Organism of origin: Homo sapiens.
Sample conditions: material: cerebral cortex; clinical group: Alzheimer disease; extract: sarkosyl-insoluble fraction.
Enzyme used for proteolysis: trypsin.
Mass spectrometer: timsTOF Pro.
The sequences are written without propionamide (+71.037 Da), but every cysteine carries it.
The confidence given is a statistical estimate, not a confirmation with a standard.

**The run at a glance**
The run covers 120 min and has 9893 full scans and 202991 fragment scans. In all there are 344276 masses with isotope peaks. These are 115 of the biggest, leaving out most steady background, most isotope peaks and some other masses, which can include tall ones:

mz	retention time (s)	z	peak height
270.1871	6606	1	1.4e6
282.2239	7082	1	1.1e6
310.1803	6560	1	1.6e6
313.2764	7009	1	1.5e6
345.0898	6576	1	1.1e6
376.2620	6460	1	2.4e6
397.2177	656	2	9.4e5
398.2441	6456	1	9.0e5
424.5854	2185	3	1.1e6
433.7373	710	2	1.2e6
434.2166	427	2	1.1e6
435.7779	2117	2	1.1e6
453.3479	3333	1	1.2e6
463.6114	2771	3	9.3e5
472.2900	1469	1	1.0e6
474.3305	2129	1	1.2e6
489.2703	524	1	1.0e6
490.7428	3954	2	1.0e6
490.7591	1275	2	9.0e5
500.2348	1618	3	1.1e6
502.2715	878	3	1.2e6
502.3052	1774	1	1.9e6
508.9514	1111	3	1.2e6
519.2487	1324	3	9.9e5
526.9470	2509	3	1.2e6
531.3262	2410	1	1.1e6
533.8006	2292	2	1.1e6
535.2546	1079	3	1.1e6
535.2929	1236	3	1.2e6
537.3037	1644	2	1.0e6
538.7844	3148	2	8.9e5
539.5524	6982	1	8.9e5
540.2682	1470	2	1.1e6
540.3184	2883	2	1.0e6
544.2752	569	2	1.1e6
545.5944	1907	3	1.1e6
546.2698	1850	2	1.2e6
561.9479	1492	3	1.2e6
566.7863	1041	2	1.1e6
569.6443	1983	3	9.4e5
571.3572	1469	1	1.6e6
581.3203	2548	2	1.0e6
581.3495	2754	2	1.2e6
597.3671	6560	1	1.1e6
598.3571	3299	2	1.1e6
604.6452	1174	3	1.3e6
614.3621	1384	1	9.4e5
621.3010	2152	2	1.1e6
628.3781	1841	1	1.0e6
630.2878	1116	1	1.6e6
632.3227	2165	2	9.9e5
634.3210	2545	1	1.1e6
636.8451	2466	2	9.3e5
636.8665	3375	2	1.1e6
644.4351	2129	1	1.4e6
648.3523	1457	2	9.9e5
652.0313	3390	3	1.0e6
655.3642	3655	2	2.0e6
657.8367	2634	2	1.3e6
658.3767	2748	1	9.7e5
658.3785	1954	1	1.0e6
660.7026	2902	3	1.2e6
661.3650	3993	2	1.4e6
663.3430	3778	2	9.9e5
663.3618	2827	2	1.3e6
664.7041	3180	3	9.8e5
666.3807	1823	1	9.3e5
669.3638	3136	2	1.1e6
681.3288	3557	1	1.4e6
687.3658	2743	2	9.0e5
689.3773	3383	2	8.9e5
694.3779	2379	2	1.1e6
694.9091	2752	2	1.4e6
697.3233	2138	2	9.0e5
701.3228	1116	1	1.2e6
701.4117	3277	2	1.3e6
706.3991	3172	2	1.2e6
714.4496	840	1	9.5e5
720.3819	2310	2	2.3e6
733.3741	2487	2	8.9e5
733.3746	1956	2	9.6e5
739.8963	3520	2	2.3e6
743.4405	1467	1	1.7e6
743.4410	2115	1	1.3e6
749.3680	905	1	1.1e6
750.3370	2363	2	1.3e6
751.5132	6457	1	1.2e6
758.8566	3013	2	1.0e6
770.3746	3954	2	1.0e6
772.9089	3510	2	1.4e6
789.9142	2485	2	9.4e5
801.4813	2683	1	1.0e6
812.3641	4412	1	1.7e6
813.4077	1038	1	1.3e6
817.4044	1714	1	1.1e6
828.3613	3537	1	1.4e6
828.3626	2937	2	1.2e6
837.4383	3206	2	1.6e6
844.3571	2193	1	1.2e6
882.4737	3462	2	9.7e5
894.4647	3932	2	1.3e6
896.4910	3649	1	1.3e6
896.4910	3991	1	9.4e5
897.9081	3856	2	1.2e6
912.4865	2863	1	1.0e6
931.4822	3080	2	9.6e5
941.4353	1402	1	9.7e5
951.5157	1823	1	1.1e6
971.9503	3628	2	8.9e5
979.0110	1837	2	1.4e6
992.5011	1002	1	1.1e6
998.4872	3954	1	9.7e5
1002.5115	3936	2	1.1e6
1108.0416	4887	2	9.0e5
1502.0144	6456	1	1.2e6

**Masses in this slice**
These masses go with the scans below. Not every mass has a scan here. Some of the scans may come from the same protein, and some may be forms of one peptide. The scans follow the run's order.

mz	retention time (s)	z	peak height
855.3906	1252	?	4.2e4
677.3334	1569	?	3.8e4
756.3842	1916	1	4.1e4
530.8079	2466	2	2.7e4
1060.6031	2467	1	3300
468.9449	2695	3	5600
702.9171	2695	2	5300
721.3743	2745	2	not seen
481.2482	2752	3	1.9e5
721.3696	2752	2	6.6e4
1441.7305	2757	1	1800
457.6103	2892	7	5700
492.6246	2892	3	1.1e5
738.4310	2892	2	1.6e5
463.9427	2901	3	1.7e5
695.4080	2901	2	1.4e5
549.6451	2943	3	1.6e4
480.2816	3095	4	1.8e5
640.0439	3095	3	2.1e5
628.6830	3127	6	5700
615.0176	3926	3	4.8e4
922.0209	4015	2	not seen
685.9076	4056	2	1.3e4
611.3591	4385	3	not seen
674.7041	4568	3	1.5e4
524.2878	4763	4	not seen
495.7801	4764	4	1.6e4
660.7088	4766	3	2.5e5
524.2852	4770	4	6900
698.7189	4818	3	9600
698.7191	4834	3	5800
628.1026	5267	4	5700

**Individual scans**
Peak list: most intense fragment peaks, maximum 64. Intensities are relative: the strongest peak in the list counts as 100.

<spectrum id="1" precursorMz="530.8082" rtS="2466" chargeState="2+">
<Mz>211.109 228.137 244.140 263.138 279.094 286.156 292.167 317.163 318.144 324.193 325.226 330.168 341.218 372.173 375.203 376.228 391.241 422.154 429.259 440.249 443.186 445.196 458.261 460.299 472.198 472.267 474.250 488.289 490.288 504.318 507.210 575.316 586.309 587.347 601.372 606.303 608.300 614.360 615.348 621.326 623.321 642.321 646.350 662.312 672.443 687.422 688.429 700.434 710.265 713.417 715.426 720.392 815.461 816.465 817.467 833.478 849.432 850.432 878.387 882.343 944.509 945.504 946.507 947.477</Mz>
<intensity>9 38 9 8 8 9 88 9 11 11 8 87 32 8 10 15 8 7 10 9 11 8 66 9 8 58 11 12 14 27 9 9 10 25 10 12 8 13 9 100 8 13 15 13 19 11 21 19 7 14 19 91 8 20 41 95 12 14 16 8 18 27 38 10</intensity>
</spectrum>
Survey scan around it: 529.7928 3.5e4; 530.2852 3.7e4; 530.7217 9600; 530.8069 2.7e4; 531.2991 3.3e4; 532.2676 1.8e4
Putative peptide: VQIVYKPVD
Probability: 99%
Lower-ranked matches: none found
Protein: Microtubule-associated protein tau (MAPT, P10636)
Ion assignments:
ion	m/z
y(5)	621.326
y(7)	833.478
y(6)	720.392
internal-YK	292.167
y(3)	330.168
y(4)	458.261
y(8)-H2O++	472.267
b(2)	228.137
b(3)	341.218
internal-IVYK	504.318
y(7)-NH3	816.465
y(8)-NH3	944.509
internal-VYKP	488.289
b(3)-NH3	324.193
y(4)-H2O	440.249
b(2)-NH3	211.109
internal-KPV	325.226
y(7)-H2O	815.461
internal-VY	263.138

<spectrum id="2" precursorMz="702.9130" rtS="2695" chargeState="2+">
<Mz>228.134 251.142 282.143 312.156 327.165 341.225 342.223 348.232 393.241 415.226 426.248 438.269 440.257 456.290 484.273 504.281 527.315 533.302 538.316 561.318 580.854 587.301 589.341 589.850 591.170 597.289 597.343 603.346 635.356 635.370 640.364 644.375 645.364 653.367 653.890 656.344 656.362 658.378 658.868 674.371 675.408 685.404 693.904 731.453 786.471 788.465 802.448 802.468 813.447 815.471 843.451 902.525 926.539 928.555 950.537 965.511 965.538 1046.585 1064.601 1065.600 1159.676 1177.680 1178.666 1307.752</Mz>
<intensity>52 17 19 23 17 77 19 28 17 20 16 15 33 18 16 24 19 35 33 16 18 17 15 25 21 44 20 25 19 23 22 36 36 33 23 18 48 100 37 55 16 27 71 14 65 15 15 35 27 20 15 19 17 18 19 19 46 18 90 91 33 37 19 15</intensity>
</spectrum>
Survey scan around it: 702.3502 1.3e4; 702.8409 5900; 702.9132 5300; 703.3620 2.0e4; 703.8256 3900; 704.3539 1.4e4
Compared with scan 1, the neutral mass is about 344.21 Da heavier. Shared peaks include scan 1's b(2). Shifted by that mass: that scan's y(3) to 674.371 (y(6) here), y(4) to 802.468 (y(7) here), y(5) to 965.538 (y(8) here), y(6) to 1064.601 (y(9) here), y(7) to 1177.680 (y(10) here).
Putative peptide: VQIVYKP[Oxidation]VDLSK
Probability: 85%
Lower-ranked matches: none found
Protein: Microtubule-associated protein tau (MAPT, P10636)
Ion assignments:
ion	m/z
y(9) isotope	1065.600
y(9)	1064.601
parent-H2O++	693.904
y(6)	674.371
b(2)	228.134
y(6)-H2O	656.362
y(8)	965.538
y(10)	1177.680
y(11)-H2O++	644.375
y(7)	802.468
y(10)-H2O	1159.676
y(11)++	653.367
b(5)	603.346
internal-QIVY	504.281
y(9)-H2O	1046.585
b(8)-NH3	926.539
y(5)	561.318
y(10)++	589.341
b(6)	731.453

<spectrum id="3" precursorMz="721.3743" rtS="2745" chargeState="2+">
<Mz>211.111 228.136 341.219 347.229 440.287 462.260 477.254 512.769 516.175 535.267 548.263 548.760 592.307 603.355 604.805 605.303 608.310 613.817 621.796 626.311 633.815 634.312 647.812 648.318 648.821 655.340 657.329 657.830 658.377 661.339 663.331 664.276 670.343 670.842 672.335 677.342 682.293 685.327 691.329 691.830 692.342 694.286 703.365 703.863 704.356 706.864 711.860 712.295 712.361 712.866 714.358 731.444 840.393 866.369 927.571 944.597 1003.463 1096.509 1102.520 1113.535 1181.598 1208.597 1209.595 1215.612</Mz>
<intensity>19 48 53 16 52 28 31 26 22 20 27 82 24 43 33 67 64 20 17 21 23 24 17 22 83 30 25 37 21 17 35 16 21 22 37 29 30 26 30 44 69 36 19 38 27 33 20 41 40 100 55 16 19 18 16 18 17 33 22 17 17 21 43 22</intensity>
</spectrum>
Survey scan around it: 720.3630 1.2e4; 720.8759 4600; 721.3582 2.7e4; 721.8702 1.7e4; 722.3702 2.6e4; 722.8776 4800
Against scan 2, this peptide measures about 36.92 Da heavier. The peaks in common include scan 2's b(2), b(5) and b(6).
Putative peptide: VQIVYKPVDLSK plus an iron(III) ion in place of three protons (+52.911 Da), site not determined
Probability: 90%
Lower-ranked matches: none found
Protein: Microtubule-associated protein tau (MAPT, P10636)
Ion assignments:
ion	m/z
parent-NH3++	712.866
b(3)	341.219
b(4)	440.287
b(2)	228.136
b(5)	603.355
parent-H2O++	712.361
y(11)-NH3++	663.331
b(10)++	604.805
b(9)++	548.263
b(11)++	648.318
b(10)	1208.597
b(2)-NH3	211.111
b(6)	731.444
b(8)	927.571
y(3)	347.229

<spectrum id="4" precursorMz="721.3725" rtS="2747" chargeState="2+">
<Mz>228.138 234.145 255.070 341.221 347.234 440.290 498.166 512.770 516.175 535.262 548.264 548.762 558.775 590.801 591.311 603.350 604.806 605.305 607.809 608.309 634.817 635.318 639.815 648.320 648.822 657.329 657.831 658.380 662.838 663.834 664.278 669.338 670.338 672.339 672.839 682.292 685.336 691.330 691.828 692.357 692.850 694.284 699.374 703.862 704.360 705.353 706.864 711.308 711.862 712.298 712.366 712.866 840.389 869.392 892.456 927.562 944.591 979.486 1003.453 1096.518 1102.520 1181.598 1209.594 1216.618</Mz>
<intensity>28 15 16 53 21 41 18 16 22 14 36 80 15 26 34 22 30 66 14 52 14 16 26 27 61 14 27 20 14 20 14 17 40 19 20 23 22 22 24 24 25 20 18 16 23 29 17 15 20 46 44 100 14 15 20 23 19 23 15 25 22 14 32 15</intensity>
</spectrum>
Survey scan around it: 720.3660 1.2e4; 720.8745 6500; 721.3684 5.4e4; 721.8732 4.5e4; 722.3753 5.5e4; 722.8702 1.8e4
The same precursor as scan 3 and at about the same time. The peaks in common include that scan's b(3), b(4), b(5), b(8), b(9)++, b(10)++, b(11)++ and y(3).
Putative peptide: VQIVYKPVDLSK + an iron(III) ion in place of three protons (+52.911 Da) (site open)
Probability: 90%
Lower-ranked matches: none found
Protein: Microtubule-associated protein tau (MAPT, P10636)
Ion assignments:
ion	m/z
parent-NH3++	712.866
b(3)	341.221
parent-H2O++	712.366
b(4)	440.290
b(9)++	548.264
b(10)++	604.806
b(2)	228.138
b(11)++	648.320
b(11)-NH3++	639.815
b(8)	927.562
b(5)	603.350
y(3)	347.234
y(6)	711.308
y(2)	234.145
y(10)++	607.809
y(11)-H2O++	662.838

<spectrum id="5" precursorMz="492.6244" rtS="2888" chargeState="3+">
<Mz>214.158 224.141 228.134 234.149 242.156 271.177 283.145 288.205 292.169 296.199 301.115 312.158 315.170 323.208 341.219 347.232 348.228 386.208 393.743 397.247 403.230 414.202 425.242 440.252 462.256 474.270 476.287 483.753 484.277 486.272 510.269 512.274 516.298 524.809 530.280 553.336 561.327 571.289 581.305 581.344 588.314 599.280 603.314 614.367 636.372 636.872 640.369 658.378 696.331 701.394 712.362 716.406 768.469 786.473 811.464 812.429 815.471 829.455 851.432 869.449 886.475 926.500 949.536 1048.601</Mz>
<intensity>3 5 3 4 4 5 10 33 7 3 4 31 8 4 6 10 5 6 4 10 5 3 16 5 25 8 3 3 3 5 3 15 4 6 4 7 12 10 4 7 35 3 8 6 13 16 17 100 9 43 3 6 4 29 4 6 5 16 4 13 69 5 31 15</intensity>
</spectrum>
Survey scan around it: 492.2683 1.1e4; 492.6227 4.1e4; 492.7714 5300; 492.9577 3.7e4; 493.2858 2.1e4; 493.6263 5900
Putative peptide: SVQIVYKPVDLSK
Probability: 99%
Lower-ranked matches: none found
Protein: Microtubule-associated protein tau (MAPT, P10636)
Ion assignments:
ion	m/z
y(6)	658.378
internal-PVD	312.158
y(8)	949.536
y(7)	786.473
y(4)	462.256
y(6)-H2O	640.369
internal-PVDL	425.242
y(11)-NH3++	636.872
internal-PVDLS	512.274
y(9)	1048.601
y(11)-H2O++	636.372
y(5)	561.327
y(3)	347.232
b(3)	315.170
y(10)++	581.344
y(9)++	524.809
internal-VQI	341.219
internal-KPVD	440.252
y(7)-H2O	768.469
y(7)++	393.743
y(2)	234.149
y(9)-NH3++	516.298

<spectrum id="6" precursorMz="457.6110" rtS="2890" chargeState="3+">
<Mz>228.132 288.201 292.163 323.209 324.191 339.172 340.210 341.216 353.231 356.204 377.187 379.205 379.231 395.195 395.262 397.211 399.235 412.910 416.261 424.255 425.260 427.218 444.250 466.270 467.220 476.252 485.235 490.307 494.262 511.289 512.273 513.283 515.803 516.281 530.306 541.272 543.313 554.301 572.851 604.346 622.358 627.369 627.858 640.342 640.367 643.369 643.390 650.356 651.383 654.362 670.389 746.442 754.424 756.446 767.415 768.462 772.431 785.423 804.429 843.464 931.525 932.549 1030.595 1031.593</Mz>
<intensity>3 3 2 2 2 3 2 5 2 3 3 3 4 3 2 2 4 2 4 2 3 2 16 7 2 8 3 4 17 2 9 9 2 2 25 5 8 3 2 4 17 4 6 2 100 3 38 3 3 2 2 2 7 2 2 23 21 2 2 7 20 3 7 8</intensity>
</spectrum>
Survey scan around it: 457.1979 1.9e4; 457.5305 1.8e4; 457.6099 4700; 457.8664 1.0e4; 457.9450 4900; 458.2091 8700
Putative peptide: VQIVYKPVDLS[Dehydrated]K
Probability: 45%
Lower-ranked matches: VQIVYKPVD[Dehydrated]LSK (prob. 45%)
The doubt is over which residue is modified.
Protein: Microtubule-associated protein tau (MAPT, P10636)
Ion assignments (best match):
ion	m/z
y(6)	640.367
y(7)	768.462
y(8)	931.525
y(6)-H2O	622.358
internal-PVDLS[Dehydrated]	494.262
y(4)	444.250
b(9)-NH3++	513.283
y(5)	543.313
y(9) isotope	1031.593
y(8)++	466.270
y(9)	1030.595
y(11)-NH3++	627.858
b(3)	341.216
y(11)-H2O++	627.369
b(11)-NH3++	604.346
b(2)	228.132
b(3)-H2O	323.209
y(9)++	515.803
internal-VDLS[Dehydrated]	397.211
y(4)-NH3	427.218
b(3)-NH3	324.191
internal-YK	292.163

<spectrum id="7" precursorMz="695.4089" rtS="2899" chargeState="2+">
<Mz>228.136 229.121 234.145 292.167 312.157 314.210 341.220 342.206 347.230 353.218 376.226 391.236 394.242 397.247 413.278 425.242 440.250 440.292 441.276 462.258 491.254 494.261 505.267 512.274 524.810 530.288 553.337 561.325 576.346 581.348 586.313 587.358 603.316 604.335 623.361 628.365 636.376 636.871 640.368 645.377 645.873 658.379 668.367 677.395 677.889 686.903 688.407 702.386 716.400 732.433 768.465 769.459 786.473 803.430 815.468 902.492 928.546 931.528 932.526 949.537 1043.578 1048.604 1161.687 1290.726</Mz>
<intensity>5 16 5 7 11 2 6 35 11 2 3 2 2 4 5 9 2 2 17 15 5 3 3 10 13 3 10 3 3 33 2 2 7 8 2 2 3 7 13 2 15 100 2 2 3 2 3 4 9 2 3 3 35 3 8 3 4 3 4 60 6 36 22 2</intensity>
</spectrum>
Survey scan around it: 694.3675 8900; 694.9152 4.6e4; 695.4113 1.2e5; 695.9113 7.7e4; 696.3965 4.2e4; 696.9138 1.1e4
Relative to scan 5, this peptide measures about 86.05 Da lighter. The peaks in common include that scan's y(4), y(5), y(6), y(7), y(8), y(9), y(9)++ and y(10)++. Shifted by that mass: that scan's b(3) to 229.121 (b(2) here).
Putative peptide: VQ[Deamidated]IVYKPVDLSK
Probability: 99%
Lower-ranked matches: none found
Protein: Microtubule-associated protein tau (MAPT, P10636)
Ion assignments:
ion	m/z
y(6)	658.379
y(8)	949.537
y(9)	1048.604
y(7)	786.473
b(3)	342.206
y(10)++	581.348
y(10)	1161.687
b(4)	441.276
b(2)	229.121
y(11)++	645.873
y(4)	462.258
y(9)++	524.810
y(6)-H2O	640.368
y(3)	347.230
internal-PVD	312.157
internal-PVDLS	512.274
internal-PVDL	425.242
b(5)	604.335
internal-YK	292.167
y(11)-H2O++	636.871
b(9)	1043.578
y(2)	234.145
a(4)	413.278
b(8)	928.546
internal-IVY	376.226
y(7)-H2O	768.465
y(5)	561.325
internal-Q[Deamidated]IVY	505.267
y(8)-H2O	931.528
internal-KPVD	440.250
b(6)	732.433
internal-VYK	391.236
a(3)	314.210
y(11)	1290.726

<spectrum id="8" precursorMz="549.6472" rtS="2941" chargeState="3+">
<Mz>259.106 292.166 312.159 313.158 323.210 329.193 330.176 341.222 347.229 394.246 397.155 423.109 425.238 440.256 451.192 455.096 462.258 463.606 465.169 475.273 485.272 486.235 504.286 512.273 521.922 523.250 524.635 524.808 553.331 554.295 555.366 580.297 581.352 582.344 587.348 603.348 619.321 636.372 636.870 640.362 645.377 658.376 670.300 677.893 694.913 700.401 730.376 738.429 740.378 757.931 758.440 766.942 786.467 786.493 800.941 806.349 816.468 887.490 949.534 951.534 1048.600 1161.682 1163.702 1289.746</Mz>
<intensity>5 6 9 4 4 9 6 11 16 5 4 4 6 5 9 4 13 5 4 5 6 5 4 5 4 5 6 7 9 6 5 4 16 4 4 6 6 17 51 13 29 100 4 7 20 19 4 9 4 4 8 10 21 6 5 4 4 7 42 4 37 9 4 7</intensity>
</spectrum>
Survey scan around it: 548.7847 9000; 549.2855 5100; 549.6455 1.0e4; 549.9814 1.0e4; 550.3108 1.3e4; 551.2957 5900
Compared with scan 5, this peptide measures about 171.07 Da heavier. Recurring here: that scan's y(3), y(4), y(6), y(7), y(8), y(9), y(9)++ and y(10)++. Shifted by that mass: that scan's b(3) to 486.235 (b(6) here).
Putative peptide: GGGSVQIVYKPVDLSK
Probability: 99%
Lower-ranked matches: none found
Protein: Microtubule-associated protein tau (MAPT, P10636)
Ion assignments:
ion	m/z
y(6)	658.376
y(11)-NH3++	636.870
y(8)	949.534
y(9)	1048.600
y(11)++	645.377
y(7)	786.467
y(12)++	694.913
y(11)-H2O++	636.372
y(10)++	581.352
y(3)	347.229
y(4)	462.258
y(6)-H2O	640.362
internal-VQI	341.222
y(14)++	766.942
y(13)++	738.429
y(10)	1161.682
y(9)++	524.808
y(11)	1289.746
internal-PVDL	425.238
internal-YK	292.166
y(8)++	475.273
b(6)	486.235
b(4)	259.106
internal-PVDLS	512.273
y(14)-H2O++	757.931
internal-QIVY	504.286

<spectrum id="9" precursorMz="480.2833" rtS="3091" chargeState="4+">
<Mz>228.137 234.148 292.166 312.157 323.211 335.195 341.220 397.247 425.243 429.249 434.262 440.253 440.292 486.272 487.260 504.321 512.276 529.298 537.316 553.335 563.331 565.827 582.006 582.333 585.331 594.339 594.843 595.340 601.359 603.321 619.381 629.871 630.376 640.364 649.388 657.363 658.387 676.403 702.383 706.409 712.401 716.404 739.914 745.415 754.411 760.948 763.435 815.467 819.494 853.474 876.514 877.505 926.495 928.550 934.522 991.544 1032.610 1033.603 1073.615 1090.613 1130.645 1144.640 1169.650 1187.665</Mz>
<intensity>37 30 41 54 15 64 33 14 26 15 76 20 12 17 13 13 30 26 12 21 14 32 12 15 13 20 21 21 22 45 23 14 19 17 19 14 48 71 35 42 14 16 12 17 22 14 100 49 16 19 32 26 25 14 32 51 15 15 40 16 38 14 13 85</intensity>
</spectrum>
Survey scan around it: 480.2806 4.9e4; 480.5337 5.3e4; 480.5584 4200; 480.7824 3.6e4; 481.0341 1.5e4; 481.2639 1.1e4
Compared with scan 1, this peptide measures about 857.50 Da heavier. The peaks in common include scan 1's b(2) and b(3). Moved by the same mass: scan 1's y(3) to 1187.665 (y(10) here).
Putative peptide: VQIVYKPVDLSK[GG]VTSK
Probability: 90%
Lower-ranked matches: none found
Protein: Microtubule-associated protein tau (MAPT, P10636)
Ion assignments:
ion	m/z
y(6)	763.435
y(10)	1187.665
y(4)	434.262
y(5)	676.403
y(3)	335.195
internal-PVD	312.157
y(8)	991.544
y(11)++	658.387
internal-YK	292.166
b(2)	228.137
b(3)	341.220
y(7)	876.514
internal-PVDLS	512.276
y(2)	234.148
internal-PVDL	425.243
b(15)-H2O++	877.505
internal-PVDLSK[GG]	754.411
y(10)++ 2nd isotope	595.340
y(10)++ isotope	594.843
y(10)++	594.339
internal-KPVD	440.253
y(11)-H2O++	649.388
y(6)-H2O	745.415
y(9)	1090.613
b(3)-H2O	323.211
internal-SK[GG]V	429.249
y(10)-H2O	1169.650
internal-IVYK	504.321
b(4)	440.292
y(12)++	739.914

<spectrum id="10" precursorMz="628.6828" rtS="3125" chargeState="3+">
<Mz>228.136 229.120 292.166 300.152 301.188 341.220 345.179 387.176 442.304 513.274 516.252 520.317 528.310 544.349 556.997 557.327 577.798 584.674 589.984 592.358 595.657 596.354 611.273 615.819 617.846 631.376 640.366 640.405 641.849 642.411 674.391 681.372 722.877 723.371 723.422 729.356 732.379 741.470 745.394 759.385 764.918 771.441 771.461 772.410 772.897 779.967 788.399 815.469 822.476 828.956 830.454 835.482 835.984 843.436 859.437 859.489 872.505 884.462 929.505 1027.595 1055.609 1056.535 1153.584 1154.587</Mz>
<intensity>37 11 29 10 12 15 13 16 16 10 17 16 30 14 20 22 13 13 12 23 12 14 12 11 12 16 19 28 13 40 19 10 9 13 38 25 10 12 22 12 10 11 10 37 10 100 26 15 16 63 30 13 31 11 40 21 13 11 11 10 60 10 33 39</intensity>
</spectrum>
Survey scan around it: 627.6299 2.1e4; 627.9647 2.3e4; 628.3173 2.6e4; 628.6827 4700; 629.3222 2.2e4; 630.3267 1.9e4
Putative peptide: VQIVYKPVDLSKVTS[Phospho]K
Probability: 50%
Lower-ranked matches: VQIVYKPVDLSKVT[Phospho]SK (prob. 40%); VQIVYKPVDLS[Phospho]KVTSK (prob. 5%)
The doubt is over which residue is modified.
Protein: Microtubule-associated protein tau (MAPT, P10636)
Ion assignments (best match):
ion	m/z
y(14)-H3PO4++	779.967
y(14)++	828.956
y(10)-H3PO4	1055.609
y(10) isotope	1154.587
y(13)-H3PO4++	723.422
b(2)	228.136
y(13)++	772.410
y(10)	1153.584
y(10)-H3PO4++	528.310
internal-YK	292.166
y(6)	729.356
y(11)-H3PO4++	592.358
y(8)-H3PO4	859.489
internal-PVDLSK	640.366
y(6)-H3PO4	631.376
b(3)	341.220
y(5)-H3PO4	544.349
y(15)+++	595.657
y(15)-NH3++	884.462
internal-DL	229.120
y(9)	1056.535
y(12)++	722.877

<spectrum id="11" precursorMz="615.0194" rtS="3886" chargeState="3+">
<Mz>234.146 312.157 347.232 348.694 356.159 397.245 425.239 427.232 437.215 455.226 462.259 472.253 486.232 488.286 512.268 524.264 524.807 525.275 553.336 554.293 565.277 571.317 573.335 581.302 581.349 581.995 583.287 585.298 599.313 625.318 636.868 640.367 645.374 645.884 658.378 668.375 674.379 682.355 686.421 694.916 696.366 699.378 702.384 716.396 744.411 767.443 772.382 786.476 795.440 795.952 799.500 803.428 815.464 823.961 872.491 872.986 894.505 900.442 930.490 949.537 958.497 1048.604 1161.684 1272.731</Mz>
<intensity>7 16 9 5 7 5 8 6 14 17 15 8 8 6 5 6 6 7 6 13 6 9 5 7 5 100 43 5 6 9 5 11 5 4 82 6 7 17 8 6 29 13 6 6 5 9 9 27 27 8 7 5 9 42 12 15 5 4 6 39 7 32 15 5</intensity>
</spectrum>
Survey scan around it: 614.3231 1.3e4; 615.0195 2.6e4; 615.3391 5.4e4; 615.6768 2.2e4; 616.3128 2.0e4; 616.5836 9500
Relative to scan 8, the neutral mass is about 196.12 Da heavier. The peaks in common include that scan's y(7), y(8), y(9), y(9)++, y(10), y(10)++, y(11)++ and y(12)++. Shifted by that mass: scan 8's b(4) to 455.226 (b(6) here), b(6) to 682.355 (b(8) here).
Putative peptide: VPGGGSVQIVYKPVDLSK
Probability: 99%
Lower-ranked matches: none found
Protein: Microtubule-associated protein tau (MAPT, P10636)
Ion assignments:
ion	m/z
y(17)+++	581.995
y(6)	658.378
y(16)++	823.961
y(8)	949.537
y(9)	1048.604
y(7)	786.476
b(9)	795.440
b(8)	682.355
b(6)	455.226
internal-PVD	312.157
y(4)	462.259
y(10)	1161.684
y(17)++ isotope	872.986
b(6)-H2O	437.215
b(7)	554.293
y(17)++	872.491
y(6)-H2O	640.367
y(3)	347.232
a(9)	767.443
internal-PVDL	425.239
y(2)	234.146
internal-PGGGS	356.159
internal-VYKP	488.286
a(6)	427.232
y(12)++	694.916
y(9)++	524.807
b(10)	894.505
y(10)++	581.349
y(11)++	645.374
y(11)-NH3	1272.731
y(11)-NH3++	636.868

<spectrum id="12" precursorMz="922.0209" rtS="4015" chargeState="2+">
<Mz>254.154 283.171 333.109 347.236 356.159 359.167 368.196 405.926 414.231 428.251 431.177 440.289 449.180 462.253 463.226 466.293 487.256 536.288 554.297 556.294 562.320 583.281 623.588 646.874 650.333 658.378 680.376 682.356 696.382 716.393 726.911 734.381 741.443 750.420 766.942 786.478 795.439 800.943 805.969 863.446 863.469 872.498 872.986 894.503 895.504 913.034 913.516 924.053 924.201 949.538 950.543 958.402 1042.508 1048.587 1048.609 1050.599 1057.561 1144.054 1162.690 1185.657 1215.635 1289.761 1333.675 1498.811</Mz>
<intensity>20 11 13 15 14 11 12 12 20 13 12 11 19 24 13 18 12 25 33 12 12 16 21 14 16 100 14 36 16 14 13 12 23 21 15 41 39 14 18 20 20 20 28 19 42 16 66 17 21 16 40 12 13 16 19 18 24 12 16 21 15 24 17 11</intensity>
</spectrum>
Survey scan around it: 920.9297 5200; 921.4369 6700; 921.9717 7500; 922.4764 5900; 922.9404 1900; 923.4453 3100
The same neutral mass as scan 11, in a different charge state, but 2 min later. Shared peaks include scan 11's b(10), y(3), y(4), y(6), y(7), y(8), y(9) and y(17)++.
Putative peptide: VPGGGSVQIVYKPVDLSK
Probability: 99%
Lower-ranked matches: none found
Protein: Microtubule-associated protein tau (MAPT, P10636)
Ion assignments:
ion	m/z
y(6)	658.378
parent-NH3++	913.516
y(7)	786.478
b(9)	795.439
b(8)	682.356
b(7)	554.297
b(7)-H2O	536.288
y(4)	462.253
b(11)	1057.561
y(11)	1289.761
b(12)	1185.657
b(3)	254.154
y(17)-H2O++	863.469
y(17)++	872.498
y(9)	1048.609
b(10)	894.503
parent-H2O++	913.034
y(8)	949.538
y(14)++	766.942
y(3)	347.236
internal-PGGGS	356.159
internal-SVQI	428.251
b(5)	368.196
internal-VQIV	440.289

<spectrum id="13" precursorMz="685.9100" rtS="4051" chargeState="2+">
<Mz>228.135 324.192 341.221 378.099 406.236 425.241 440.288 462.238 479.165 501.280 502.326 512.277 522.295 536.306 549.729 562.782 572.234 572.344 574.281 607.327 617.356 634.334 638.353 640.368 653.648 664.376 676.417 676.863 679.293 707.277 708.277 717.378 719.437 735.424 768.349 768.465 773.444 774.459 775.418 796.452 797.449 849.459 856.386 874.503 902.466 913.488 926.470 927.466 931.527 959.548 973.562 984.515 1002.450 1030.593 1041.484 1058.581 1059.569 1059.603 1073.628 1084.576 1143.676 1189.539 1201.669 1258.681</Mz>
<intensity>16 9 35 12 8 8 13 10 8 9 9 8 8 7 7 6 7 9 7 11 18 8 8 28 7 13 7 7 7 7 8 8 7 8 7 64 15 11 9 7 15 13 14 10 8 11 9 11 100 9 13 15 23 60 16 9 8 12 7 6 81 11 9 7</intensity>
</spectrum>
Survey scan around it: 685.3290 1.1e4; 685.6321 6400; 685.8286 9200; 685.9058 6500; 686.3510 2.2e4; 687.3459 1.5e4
Putative peptide: VQIVYKPVDLS[Dehydrated]K
Probability: 20%
Lower-ranked matches: VQIVYKPVD[Dehydrated]LSK (prob. 15%)
The doubt is over which residue is modified.
Protein: Microtubule-associated protein tau (MAPT, P10636), if the peptide is right
Ion assignments (best match):
ion	m/z
y(8)	931.527
y(10)	1143.676
y(7)	768.465
y(9)	1030.593
b(3)	341.221
y(6)	640.368
b(2)	228.135
b(4)	440.288
b(3)-NH3	324.192
y(10)++	572.344
internal-PVDL	425.241
b(7)-NH3++	406.236

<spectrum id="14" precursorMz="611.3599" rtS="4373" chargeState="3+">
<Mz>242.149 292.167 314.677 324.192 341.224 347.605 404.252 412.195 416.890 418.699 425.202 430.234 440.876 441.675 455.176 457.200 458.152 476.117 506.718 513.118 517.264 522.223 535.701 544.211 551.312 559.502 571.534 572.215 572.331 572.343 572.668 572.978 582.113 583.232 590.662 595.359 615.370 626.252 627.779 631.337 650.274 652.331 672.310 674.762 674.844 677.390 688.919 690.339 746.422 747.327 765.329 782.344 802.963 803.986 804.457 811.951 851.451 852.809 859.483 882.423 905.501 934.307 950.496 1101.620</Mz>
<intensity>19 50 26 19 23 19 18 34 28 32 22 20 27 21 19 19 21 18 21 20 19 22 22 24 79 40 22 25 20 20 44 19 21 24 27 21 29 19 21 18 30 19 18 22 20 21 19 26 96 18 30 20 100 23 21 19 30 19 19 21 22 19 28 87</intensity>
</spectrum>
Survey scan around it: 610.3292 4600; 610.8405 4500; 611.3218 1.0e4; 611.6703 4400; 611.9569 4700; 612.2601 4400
Putative peptide: VQIVYKPVDLSKVTS[Formyl]K
Probability: 15%
Lower-ranked matches: VQIVYKPVDLS[Formyl]KVTSK (prob. 10%); VQIVYKPVDLSKVTSK[Formyl] (prob. 5%); VQIVYKPVDLSKVT[Formyl]SK (prob. 5%)
The doubt is over which residue is modified.
Protein: Microtubule-associated protein tau (MAPT, P10636), if the peptide is right
Ion assignments (best match):
ion	m/z
y(14)++	802.963
y(13)++	746.422
y(10)	1101.620
y(10)++	551.312
y(11)++	615.370
b(3)	341.224
y(8)	905.501
y(6)	677.390
y(5)-H2O	572.343
b(3)-NH3	324.192

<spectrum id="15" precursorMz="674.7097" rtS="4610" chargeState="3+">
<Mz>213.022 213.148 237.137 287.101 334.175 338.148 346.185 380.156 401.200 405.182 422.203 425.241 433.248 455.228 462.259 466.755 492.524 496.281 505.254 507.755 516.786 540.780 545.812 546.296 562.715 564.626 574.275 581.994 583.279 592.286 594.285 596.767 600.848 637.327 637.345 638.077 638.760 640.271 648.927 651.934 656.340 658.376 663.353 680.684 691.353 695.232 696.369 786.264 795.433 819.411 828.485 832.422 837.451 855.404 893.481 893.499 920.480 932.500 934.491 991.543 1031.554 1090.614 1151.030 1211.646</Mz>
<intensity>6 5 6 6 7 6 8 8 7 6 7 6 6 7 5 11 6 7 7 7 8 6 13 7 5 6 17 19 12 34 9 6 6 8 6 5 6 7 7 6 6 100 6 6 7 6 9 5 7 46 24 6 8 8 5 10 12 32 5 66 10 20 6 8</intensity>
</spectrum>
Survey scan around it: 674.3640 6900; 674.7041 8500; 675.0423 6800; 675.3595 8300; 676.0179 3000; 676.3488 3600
Putative peptide: HVPGGGSVQIVYK[Acetyl]PVDLSK
Probability: 90%
Lower-ranked matches: none found
Protein: Microtubule-associated protein tau (MAPT, P10636)
Ion assignments:
ion	m/z
y(6)	658.376
y(8)	991.543
b(9)	819.411
b(7)	592.286
b(10)	932.500
y(7)	828.485
y(9)	1090.614
b(7)-H2O	574.275
y(9)++	545.812
b(10)++	466.755
b(11)	1031.554
y(17)++	893.499
b(8)++	346.185
b(8)	691.353
b(6)	505.254
b(9)-H2O++	401.200
y(8)++	496.281
internal-YK[Acetyl]	334.175
internal-PGGGSV	455.228
b(2)	237.137
internal-VYK[Acetyl]	433.248
internal-PVDL	425.241
y(4)	462.259

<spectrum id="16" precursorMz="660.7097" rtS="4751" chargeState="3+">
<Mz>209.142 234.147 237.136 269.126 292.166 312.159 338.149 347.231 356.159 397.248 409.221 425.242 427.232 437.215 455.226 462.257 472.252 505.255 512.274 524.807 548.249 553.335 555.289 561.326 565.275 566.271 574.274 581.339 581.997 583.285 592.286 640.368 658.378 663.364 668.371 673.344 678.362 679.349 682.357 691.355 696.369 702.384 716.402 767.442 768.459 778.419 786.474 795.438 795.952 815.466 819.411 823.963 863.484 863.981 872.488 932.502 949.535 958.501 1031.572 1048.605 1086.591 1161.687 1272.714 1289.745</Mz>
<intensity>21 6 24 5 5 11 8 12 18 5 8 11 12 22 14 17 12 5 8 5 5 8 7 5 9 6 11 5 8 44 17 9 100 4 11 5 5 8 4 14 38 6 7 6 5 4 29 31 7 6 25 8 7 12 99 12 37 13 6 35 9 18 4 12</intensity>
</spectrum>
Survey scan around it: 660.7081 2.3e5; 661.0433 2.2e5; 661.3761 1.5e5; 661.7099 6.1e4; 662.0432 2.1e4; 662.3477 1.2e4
Against scan 15, this peptide measures about 42.00 Da lighter. Shared peaks include that scan's b(6), b(7), b(8), b(9), b(10), b(11), y(4) and y(6). Moved by the same mass, divided by the ion's charge: scan 15's y(7) to 786.474, y(8) to 949.535, y(9) to 1048.605, y(9)++ to 524.807, y(17)++ to 872.488.
Putative peptide: HVPGGGSVQIVYKPVDLSK
Probability: 99%
Lower-ranked matches: none found
Protein: Microtubule-associated protein tau (MAPT, P10636)
Ion assignments:
ion	m/z
y(6)	658.378
y(17)++	872.488
y(8)	949.535
y(9)	1048.605
y(15)++	795.438
y(7)	786.474
b(9)	819.411
b(2)	237.136
a(2)	209.142
y(10)	1161.687
internal-PGGGS	356.159
b(7)	592.286
y(4)	462.257
b(8)	691.355
internal-PGGGSV	455.226
y(3)	347.231
y(17)-NH3++	863.981
y(11)	1289.745
b(10)	932.502
internal-PVD	312.159
b(7)-H2O	574.274
internal-PVDL	425.242
y(6)-H2O	640.368
internal-PVDLS	512.274
y(17)+++	581.997
y(16)++	823.963
y(17)-H2O++	863.484
b(11)	1031.572
y(2)	234.147
internal-PGGG	269.126
y(7)-H2O	768.459
internal-YK	292.166
b(8)-H2O	673.344
b(6)	505.255
y(5)	561.326
y(9)++	524.807
y(11)-NH3	1272.714

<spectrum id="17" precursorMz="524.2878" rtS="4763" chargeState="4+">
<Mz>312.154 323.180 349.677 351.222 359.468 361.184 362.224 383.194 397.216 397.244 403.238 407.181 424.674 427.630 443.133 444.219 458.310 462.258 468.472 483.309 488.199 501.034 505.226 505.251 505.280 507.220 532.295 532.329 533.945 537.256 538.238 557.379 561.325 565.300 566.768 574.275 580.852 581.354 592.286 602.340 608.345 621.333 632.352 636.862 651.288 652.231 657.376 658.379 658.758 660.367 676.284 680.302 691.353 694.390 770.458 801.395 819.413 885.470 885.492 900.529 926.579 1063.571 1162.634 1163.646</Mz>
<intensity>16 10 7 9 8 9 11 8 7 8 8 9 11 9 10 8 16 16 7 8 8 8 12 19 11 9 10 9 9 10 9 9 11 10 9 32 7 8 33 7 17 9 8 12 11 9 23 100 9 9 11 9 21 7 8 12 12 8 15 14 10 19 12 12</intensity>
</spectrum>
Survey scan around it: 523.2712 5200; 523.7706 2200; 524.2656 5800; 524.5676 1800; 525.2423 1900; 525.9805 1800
Compared with scan 16, this peptide measures about 114.01 Da heavier. Shared peaks include that scan's b(6), b(7), b(8), b(9), y(4), y(5) and y(6). Shifted by that mass: that scan's y(8) to 1063.571, y(9) to 1162.634.
Putative peptide: HVPGGGSVQIVYK[Glutaryl]PVDLSK
Probability: 90%
Lower-ranked matches: none found
Protein: Microtubule-associated protein tau (MAPT, P10636)
Ion assignments:
ion	m/z
y(6)	658.379
b(7)	592.286
b(7)-H2O	574.275
b(8)	691.353
y(8)	1063.571
b(6)	505.251
internal-PVD	312.154
y(4)	462.258
b(9)-H2O	801.395
b(9)	819.413
y(9)	1162.634
y(9) isotope	1163.646
y(5)	561.325
y(8)++	532.295

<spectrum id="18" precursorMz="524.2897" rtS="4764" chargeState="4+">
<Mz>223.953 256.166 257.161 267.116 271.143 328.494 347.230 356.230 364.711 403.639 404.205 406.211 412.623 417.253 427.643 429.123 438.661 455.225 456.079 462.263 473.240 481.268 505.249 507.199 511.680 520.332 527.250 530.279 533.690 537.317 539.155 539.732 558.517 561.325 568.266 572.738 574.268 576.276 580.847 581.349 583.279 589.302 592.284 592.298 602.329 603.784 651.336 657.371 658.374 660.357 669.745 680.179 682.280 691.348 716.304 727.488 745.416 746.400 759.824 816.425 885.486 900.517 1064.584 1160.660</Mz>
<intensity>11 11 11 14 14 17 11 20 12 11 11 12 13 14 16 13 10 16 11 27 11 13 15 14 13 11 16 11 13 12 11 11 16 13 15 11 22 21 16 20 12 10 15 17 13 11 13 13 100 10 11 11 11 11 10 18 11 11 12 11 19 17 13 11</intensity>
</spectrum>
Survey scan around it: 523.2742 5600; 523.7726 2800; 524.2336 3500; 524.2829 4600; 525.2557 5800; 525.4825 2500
Putative peptide: HVPGGGSVQIVYK[Glutaryl]PVDLSK
Probability: 40%
Lower-ranked matches: none found
Protein: Microtubule-associated protein tau (MAPT, P10636), if the peptide is right
Ion assignments:
ion	m/z
y(6)	658.374
y(4)	462.263
b(7)-H2O	574.268
y(7)	900.517
internal-PGGGSV	455.225
b(6)	505.249
b(7)	592.284
y(5)	561.325
b(8)	691.348
y(3)	347.230
b(12)-NH3++	589.302

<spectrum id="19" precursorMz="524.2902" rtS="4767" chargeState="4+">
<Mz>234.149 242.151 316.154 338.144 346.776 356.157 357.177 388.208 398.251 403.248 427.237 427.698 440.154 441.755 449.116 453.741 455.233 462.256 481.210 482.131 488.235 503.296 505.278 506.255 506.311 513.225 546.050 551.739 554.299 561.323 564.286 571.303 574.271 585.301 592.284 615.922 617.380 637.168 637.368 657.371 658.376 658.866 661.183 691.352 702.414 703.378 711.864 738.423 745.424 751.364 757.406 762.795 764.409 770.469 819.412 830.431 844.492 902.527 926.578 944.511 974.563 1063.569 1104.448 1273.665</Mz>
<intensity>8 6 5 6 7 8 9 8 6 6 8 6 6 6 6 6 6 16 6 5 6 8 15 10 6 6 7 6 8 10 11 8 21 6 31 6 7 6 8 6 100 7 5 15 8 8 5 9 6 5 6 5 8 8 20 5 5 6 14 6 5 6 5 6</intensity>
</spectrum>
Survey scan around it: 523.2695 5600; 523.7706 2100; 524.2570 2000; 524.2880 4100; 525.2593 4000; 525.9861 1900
Putative peptide: HVPGGGSVQIVYK[GG]PVDLSK
Probability: 40%
Lower-ranked matches: none found
Protein: Microtubule-associated protein tau (MAPT, P10636), if the peptide is right
Ion assignments:
ion	m/z
y(6)	658.376
b(7)	592.284
b(7)-H2O	574.271
b(9)	819.412
y(4)	462.256
b(8)	691.352
internal-VYK[GG]	505.278
a(7)	564.286
y(5)	561.323
internal-PGGGS	356.157
y(7)-H2O++	441.755
y(8)	1063.569

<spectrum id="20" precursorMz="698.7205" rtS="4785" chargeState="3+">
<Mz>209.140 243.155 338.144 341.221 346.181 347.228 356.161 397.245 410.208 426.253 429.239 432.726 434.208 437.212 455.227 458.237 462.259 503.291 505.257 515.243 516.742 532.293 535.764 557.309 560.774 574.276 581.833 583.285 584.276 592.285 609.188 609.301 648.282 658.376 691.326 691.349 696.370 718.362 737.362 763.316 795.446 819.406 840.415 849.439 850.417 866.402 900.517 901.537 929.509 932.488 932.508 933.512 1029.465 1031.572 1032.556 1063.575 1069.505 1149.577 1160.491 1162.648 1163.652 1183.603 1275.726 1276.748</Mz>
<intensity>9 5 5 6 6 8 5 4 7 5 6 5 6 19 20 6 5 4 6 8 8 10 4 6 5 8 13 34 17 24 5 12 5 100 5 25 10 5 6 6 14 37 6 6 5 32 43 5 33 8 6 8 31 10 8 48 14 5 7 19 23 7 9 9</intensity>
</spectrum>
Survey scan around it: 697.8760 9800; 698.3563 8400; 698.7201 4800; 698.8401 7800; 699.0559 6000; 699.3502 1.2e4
Against scan 16, this peptide measures about 114.03 Da heavier. Recurring here: that scan's b(7), b(8), b(9), b(10), b(11), y(3), y(4) and y(6). Moved by the same mass, divided by the ion's charge: scan 16's y(7) to 900.517, y(8) to 1063.575, y(9) to 1162.648, y(9)++ to 581.833, y(10) to 1275.726.
Putative peptide: HVPGGGSVQIVYK[GG]PVDLSK
Probability: 90%
Lower-ranked matches: none found
Protein: Microtubule-associated protein tau (MAPT, P10636)
Ion assignments:
ion	m/z
y(6)	658.376
y(8)	1063.575
y(7)	900.517
b(9)	819.406
y(17)++	929.509
b(8)	691.349
b(7)	592.285
y(9) isotope	1163.652
internal-PGGGSV	455.227
y(9)	1162.648
y(13)++	795.446
y(9)++	581.833
y(8)++	532.293
b(11)	1031.572
y(10)	1275.726
a(2)	209.140
b(7)-H2O	574.276
y(3)	347.228
b(10)	932.488
b(9)++	410.208
internal-VQI	341.221
b(8)++	346.181
b(10)-NH3++	458.237
b(6)	505.257
y(4)	462.259

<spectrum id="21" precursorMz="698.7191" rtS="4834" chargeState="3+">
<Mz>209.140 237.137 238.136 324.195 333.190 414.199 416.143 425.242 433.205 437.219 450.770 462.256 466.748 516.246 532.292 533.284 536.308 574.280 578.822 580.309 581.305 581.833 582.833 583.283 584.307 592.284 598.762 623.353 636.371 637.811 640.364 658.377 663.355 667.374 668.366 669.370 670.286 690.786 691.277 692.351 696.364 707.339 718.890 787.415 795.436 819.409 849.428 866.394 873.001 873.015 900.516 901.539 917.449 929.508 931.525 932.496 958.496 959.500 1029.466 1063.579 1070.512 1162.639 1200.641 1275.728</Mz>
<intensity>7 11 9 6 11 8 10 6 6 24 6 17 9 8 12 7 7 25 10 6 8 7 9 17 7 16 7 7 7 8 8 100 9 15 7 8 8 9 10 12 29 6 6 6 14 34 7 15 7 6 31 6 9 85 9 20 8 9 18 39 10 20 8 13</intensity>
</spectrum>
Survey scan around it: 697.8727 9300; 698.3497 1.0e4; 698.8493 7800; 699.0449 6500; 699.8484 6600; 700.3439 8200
The same precursor as scan 20. Shared peaks include that scan's y(7), y(8), y(8)++, y(9), y(9)++, y(10), y(13)++ and y(17)++.
Putative peptide: HVPGGGSVQIVYK[GG]PVDLSK
Probability: 90%
Lower-ranked matches: none found
Protein: Microtubule-associated protein tau (MAPT, P10636)
Ion assignments:
ion	m/z
y(6)	658.377
y(17)++	929.508
y(8)	1063.579
b(9)	819.409
y(7)	900.516
b(7)-H2O	574.280
b(10)	932.496
y(9)	1162.639
y(4)	462.256
b(7)	592.284
y(13)++	795.436
y(10)	1275.728
y(8)++	532.292
b(2)	237.137
b(10)++	466.748
y(6)-H2O	640.364
a(2)	209.140
y(9)++	581.833
internal-PVDL	425.242
y(7)++	450.770
b(13)++	718.890

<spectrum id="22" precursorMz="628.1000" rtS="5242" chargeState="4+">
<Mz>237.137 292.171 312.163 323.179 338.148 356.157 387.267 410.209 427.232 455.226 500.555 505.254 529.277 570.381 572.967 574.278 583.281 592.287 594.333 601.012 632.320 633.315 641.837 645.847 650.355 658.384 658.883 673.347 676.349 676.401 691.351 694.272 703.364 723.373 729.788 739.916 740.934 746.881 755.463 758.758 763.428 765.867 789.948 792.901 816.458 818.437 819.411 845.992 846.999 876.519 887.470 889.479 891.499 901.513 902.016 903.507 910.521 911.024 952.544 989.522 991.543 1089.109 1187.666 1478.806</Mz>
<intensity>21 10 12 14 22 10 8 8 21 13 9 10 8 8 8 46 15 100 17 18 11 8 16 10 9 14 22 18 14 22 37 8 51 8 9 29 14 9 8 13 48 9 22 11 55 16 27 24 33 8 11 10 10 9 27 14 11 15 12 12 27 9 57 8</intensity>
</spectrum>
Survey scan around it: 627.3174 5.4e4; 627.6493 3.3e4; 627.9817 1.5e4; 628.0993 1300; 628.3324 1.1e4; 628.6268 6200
Relative to scan 17, the neutral mass is about 415.25 Da heavier. Shared peaks include that scan's b(6), b(7), b(8) and b(9). Moved by the same mass, divided by the ion's charge: scan 17's y(8) to 1478.806 (y(12) here), y(8)++ to 739.916 (y(12)++ here).
Putative peptide: HVPGGGSVQIVYKPVDLSK[Glutaryl]VTSK
Probability: 80%
Lower-ranked matches: none found
Protein: Microtubule-associated protein tau (MAPT, P10636), if the peptide is right
Ion assignments:
ion	m/z
b(7)	592.287
y(10)	1187.666
y(6)	763.428
b(7)-H2O	574.278
b(8)	691.351
y(12)++	739.916
y(8)	991.543
b(9)	819.411
y(14)++	845.992
y(5)	676.401
y(11)++ isotope	658.883
b(2)	237.137
b(8)-H2O	673.347
y(10)++	594.333
y(11)++	658.384
internal-PGGGSV	455.226
internal-PGGGS	356.157
b(6)	505.254
y(15)-NH3++	901.513
y(7)	876.519
b(9)++	410.209
y(12)	1478.806

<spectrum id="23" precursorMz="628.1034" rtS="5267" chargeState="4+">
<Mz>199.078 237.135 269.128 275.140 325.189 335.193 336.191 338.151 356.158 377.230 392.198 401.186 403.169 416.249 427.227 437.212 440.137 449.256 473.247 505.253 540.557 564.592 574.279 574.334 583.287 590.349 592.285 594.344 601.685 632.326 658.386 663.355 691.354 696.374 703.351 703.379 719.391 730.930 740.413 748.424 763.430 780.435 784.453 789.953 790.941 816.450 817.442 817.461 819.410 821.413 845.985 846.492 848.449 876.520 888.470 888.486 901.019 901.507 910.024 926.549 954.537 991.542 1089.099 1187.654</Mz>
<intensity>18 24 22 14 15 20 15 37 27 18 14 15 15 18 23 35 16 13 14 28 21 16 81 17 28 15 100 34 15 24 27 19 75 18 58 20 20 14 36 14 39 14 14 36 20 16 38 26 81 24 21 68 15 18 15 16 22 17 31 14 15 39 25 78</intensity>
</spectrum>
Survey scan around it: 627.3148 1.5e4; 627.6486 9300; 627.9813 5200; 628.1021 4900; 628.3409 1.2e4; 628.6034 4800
Relative to scan 20, the neutral mass is about 415.24 Da heavier. The peaks in common include scan 20's b(6), b(7), b(8) and b(9).
Putative peptide: HVPGGGSVQIVYKPVDLSK[GG]VTSK
Probability: 85%
Lower-ranked matches: none found
Protein: Microtubule-associated protein tau (MAPT, P10636)
Ion assignments:
ion	m/z
b(7)	592.285
b(9)	819.410
b(7)-H2O	574.279
y(10)	1187.654
b(8)	691.354
y(6)	763.430
y(8)	991.542
b(16)++	817.442
y(10)++	594.344
y(15)++	910.024
b(6)	505.253
y(11)++	658.386
internal-PGGGS	356.158
b(2)	237.135
y(15)-H2O++	901.019
y(14)++	845.985
y(3)	335.193
a(8)	663.355
y(4)-H2O	416.249
y(7)	876.520
y(15)-NH3++	901.507
y(13)-H2O++	780.435

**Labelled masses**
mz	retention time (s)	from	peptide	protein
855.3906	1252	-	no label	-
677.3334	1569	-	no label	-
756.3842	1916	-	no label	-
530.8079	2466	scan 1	VQIVYKPVD	MAPT
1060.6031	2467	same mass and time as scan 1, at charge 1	VQIVYKPVD	MAPT
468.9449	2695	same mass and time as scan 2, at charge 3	VQIVYKP[Oxidation]VDLSK	MAPT
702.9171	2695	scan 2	VQIVYKP[Oxidation]VDLSK	MAPT
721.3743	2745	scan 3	VQIVYKPVDLSK with an iron(III) ion in place of three protons (+52.911 Da) (unlocalised)	MAPT
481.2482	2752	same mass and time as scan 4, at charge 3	VQIVYKPVDLSK with an iron(III) ion in place of three protons (+52.911 Da); the site is not settled	MAPT
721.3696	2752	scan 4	VQIVYKPVDLSK with an iron(III) ion in place of three protons (+52.911 Da); the site is not settled	MAPT
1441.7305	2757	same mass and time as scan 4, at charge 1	VQIVYKPVDLSK and an iron(III) ion in place of three protons (+52.911 Da), position not fixed by the fragments	MAPT
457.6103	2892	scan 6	VQIVYKPVDLS[Dehydrated]K (site uncertain)	MAPT
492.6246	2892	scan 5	SVQIVYKPVDLSK	MAPT
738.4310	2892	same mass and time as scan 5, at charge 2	SVQIVYKPVDLSK	MAPT
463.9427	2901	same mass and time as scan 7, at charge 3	VQ[Deamidated]IVYKPVDLSK	MAPT
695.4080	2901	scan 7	VQ[Deamidated]IVYKPVDLSK	MAPT
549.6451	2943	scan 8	GGGSVQIVYKPVDLSK	MAPT
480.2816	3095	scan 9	VQIVYKPVDLSK[GG]VTSK	MAPT
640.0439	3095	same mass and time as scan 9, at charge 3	VQIVYKPVDLSK[GG]VTSK	MAPT
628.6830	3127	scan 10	VQIVYKPVDLSKVTS[Phospho]K (site uncertain)	MAPT
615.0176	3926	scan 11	VPGGGSVQIVYKPVDLSK	MAPT
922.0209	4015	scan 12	VPGGGSVQIVYKPVDLSK	MAPT
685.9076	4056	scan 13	VQIVYKPVDLS[Dehydrated]K (only a guess)	MAPT, if the peptide is right
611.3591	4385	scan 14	VQIVYKPVDLSKVTS[Formyl]K (only a guess)	MAPT, if the peptide is right
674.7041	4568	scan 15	HVPGGGSVQIVYK[Acetyl]PVDLSK	MAPT
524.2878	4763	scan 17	HVPGGGSVQIVYK[Glutaryl]PVDLSK	MAPT
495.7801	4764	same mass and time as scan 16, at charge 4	HVPGGGSVQIVYKPVDLSK	MAPT
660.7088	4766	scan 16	HVPGGGSVQIVYKPVDLSK	MAPT
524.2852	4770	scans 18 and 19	HVPGGGSVQIVYK[GG]PVDLSK (only a guess)	MAPT, if the peptide is right
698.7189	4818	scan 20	HVPGGGSVQIVYK[GG]PVDLSK	MAPT
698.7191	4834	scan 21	HVPGGGSVQIVYK[GG]PVDLSK	MAPT
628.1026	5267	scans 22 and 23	HVPGGGSVQIVYKPVDLSK[GG]VTSK	MAPT

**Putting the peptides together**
- Scans 1, 2, 3, 4, 5, 6, 7, 8, 9, 10, 11, 12, 15, 16, 17, 20, 21 and 23: 8 peptides of Microtubule-associated protein tau (MAPT, P10636). These scans cover residues 616-638 of its 758 residues. Scans 13, 14, 18, 19 and 22 may belong here too.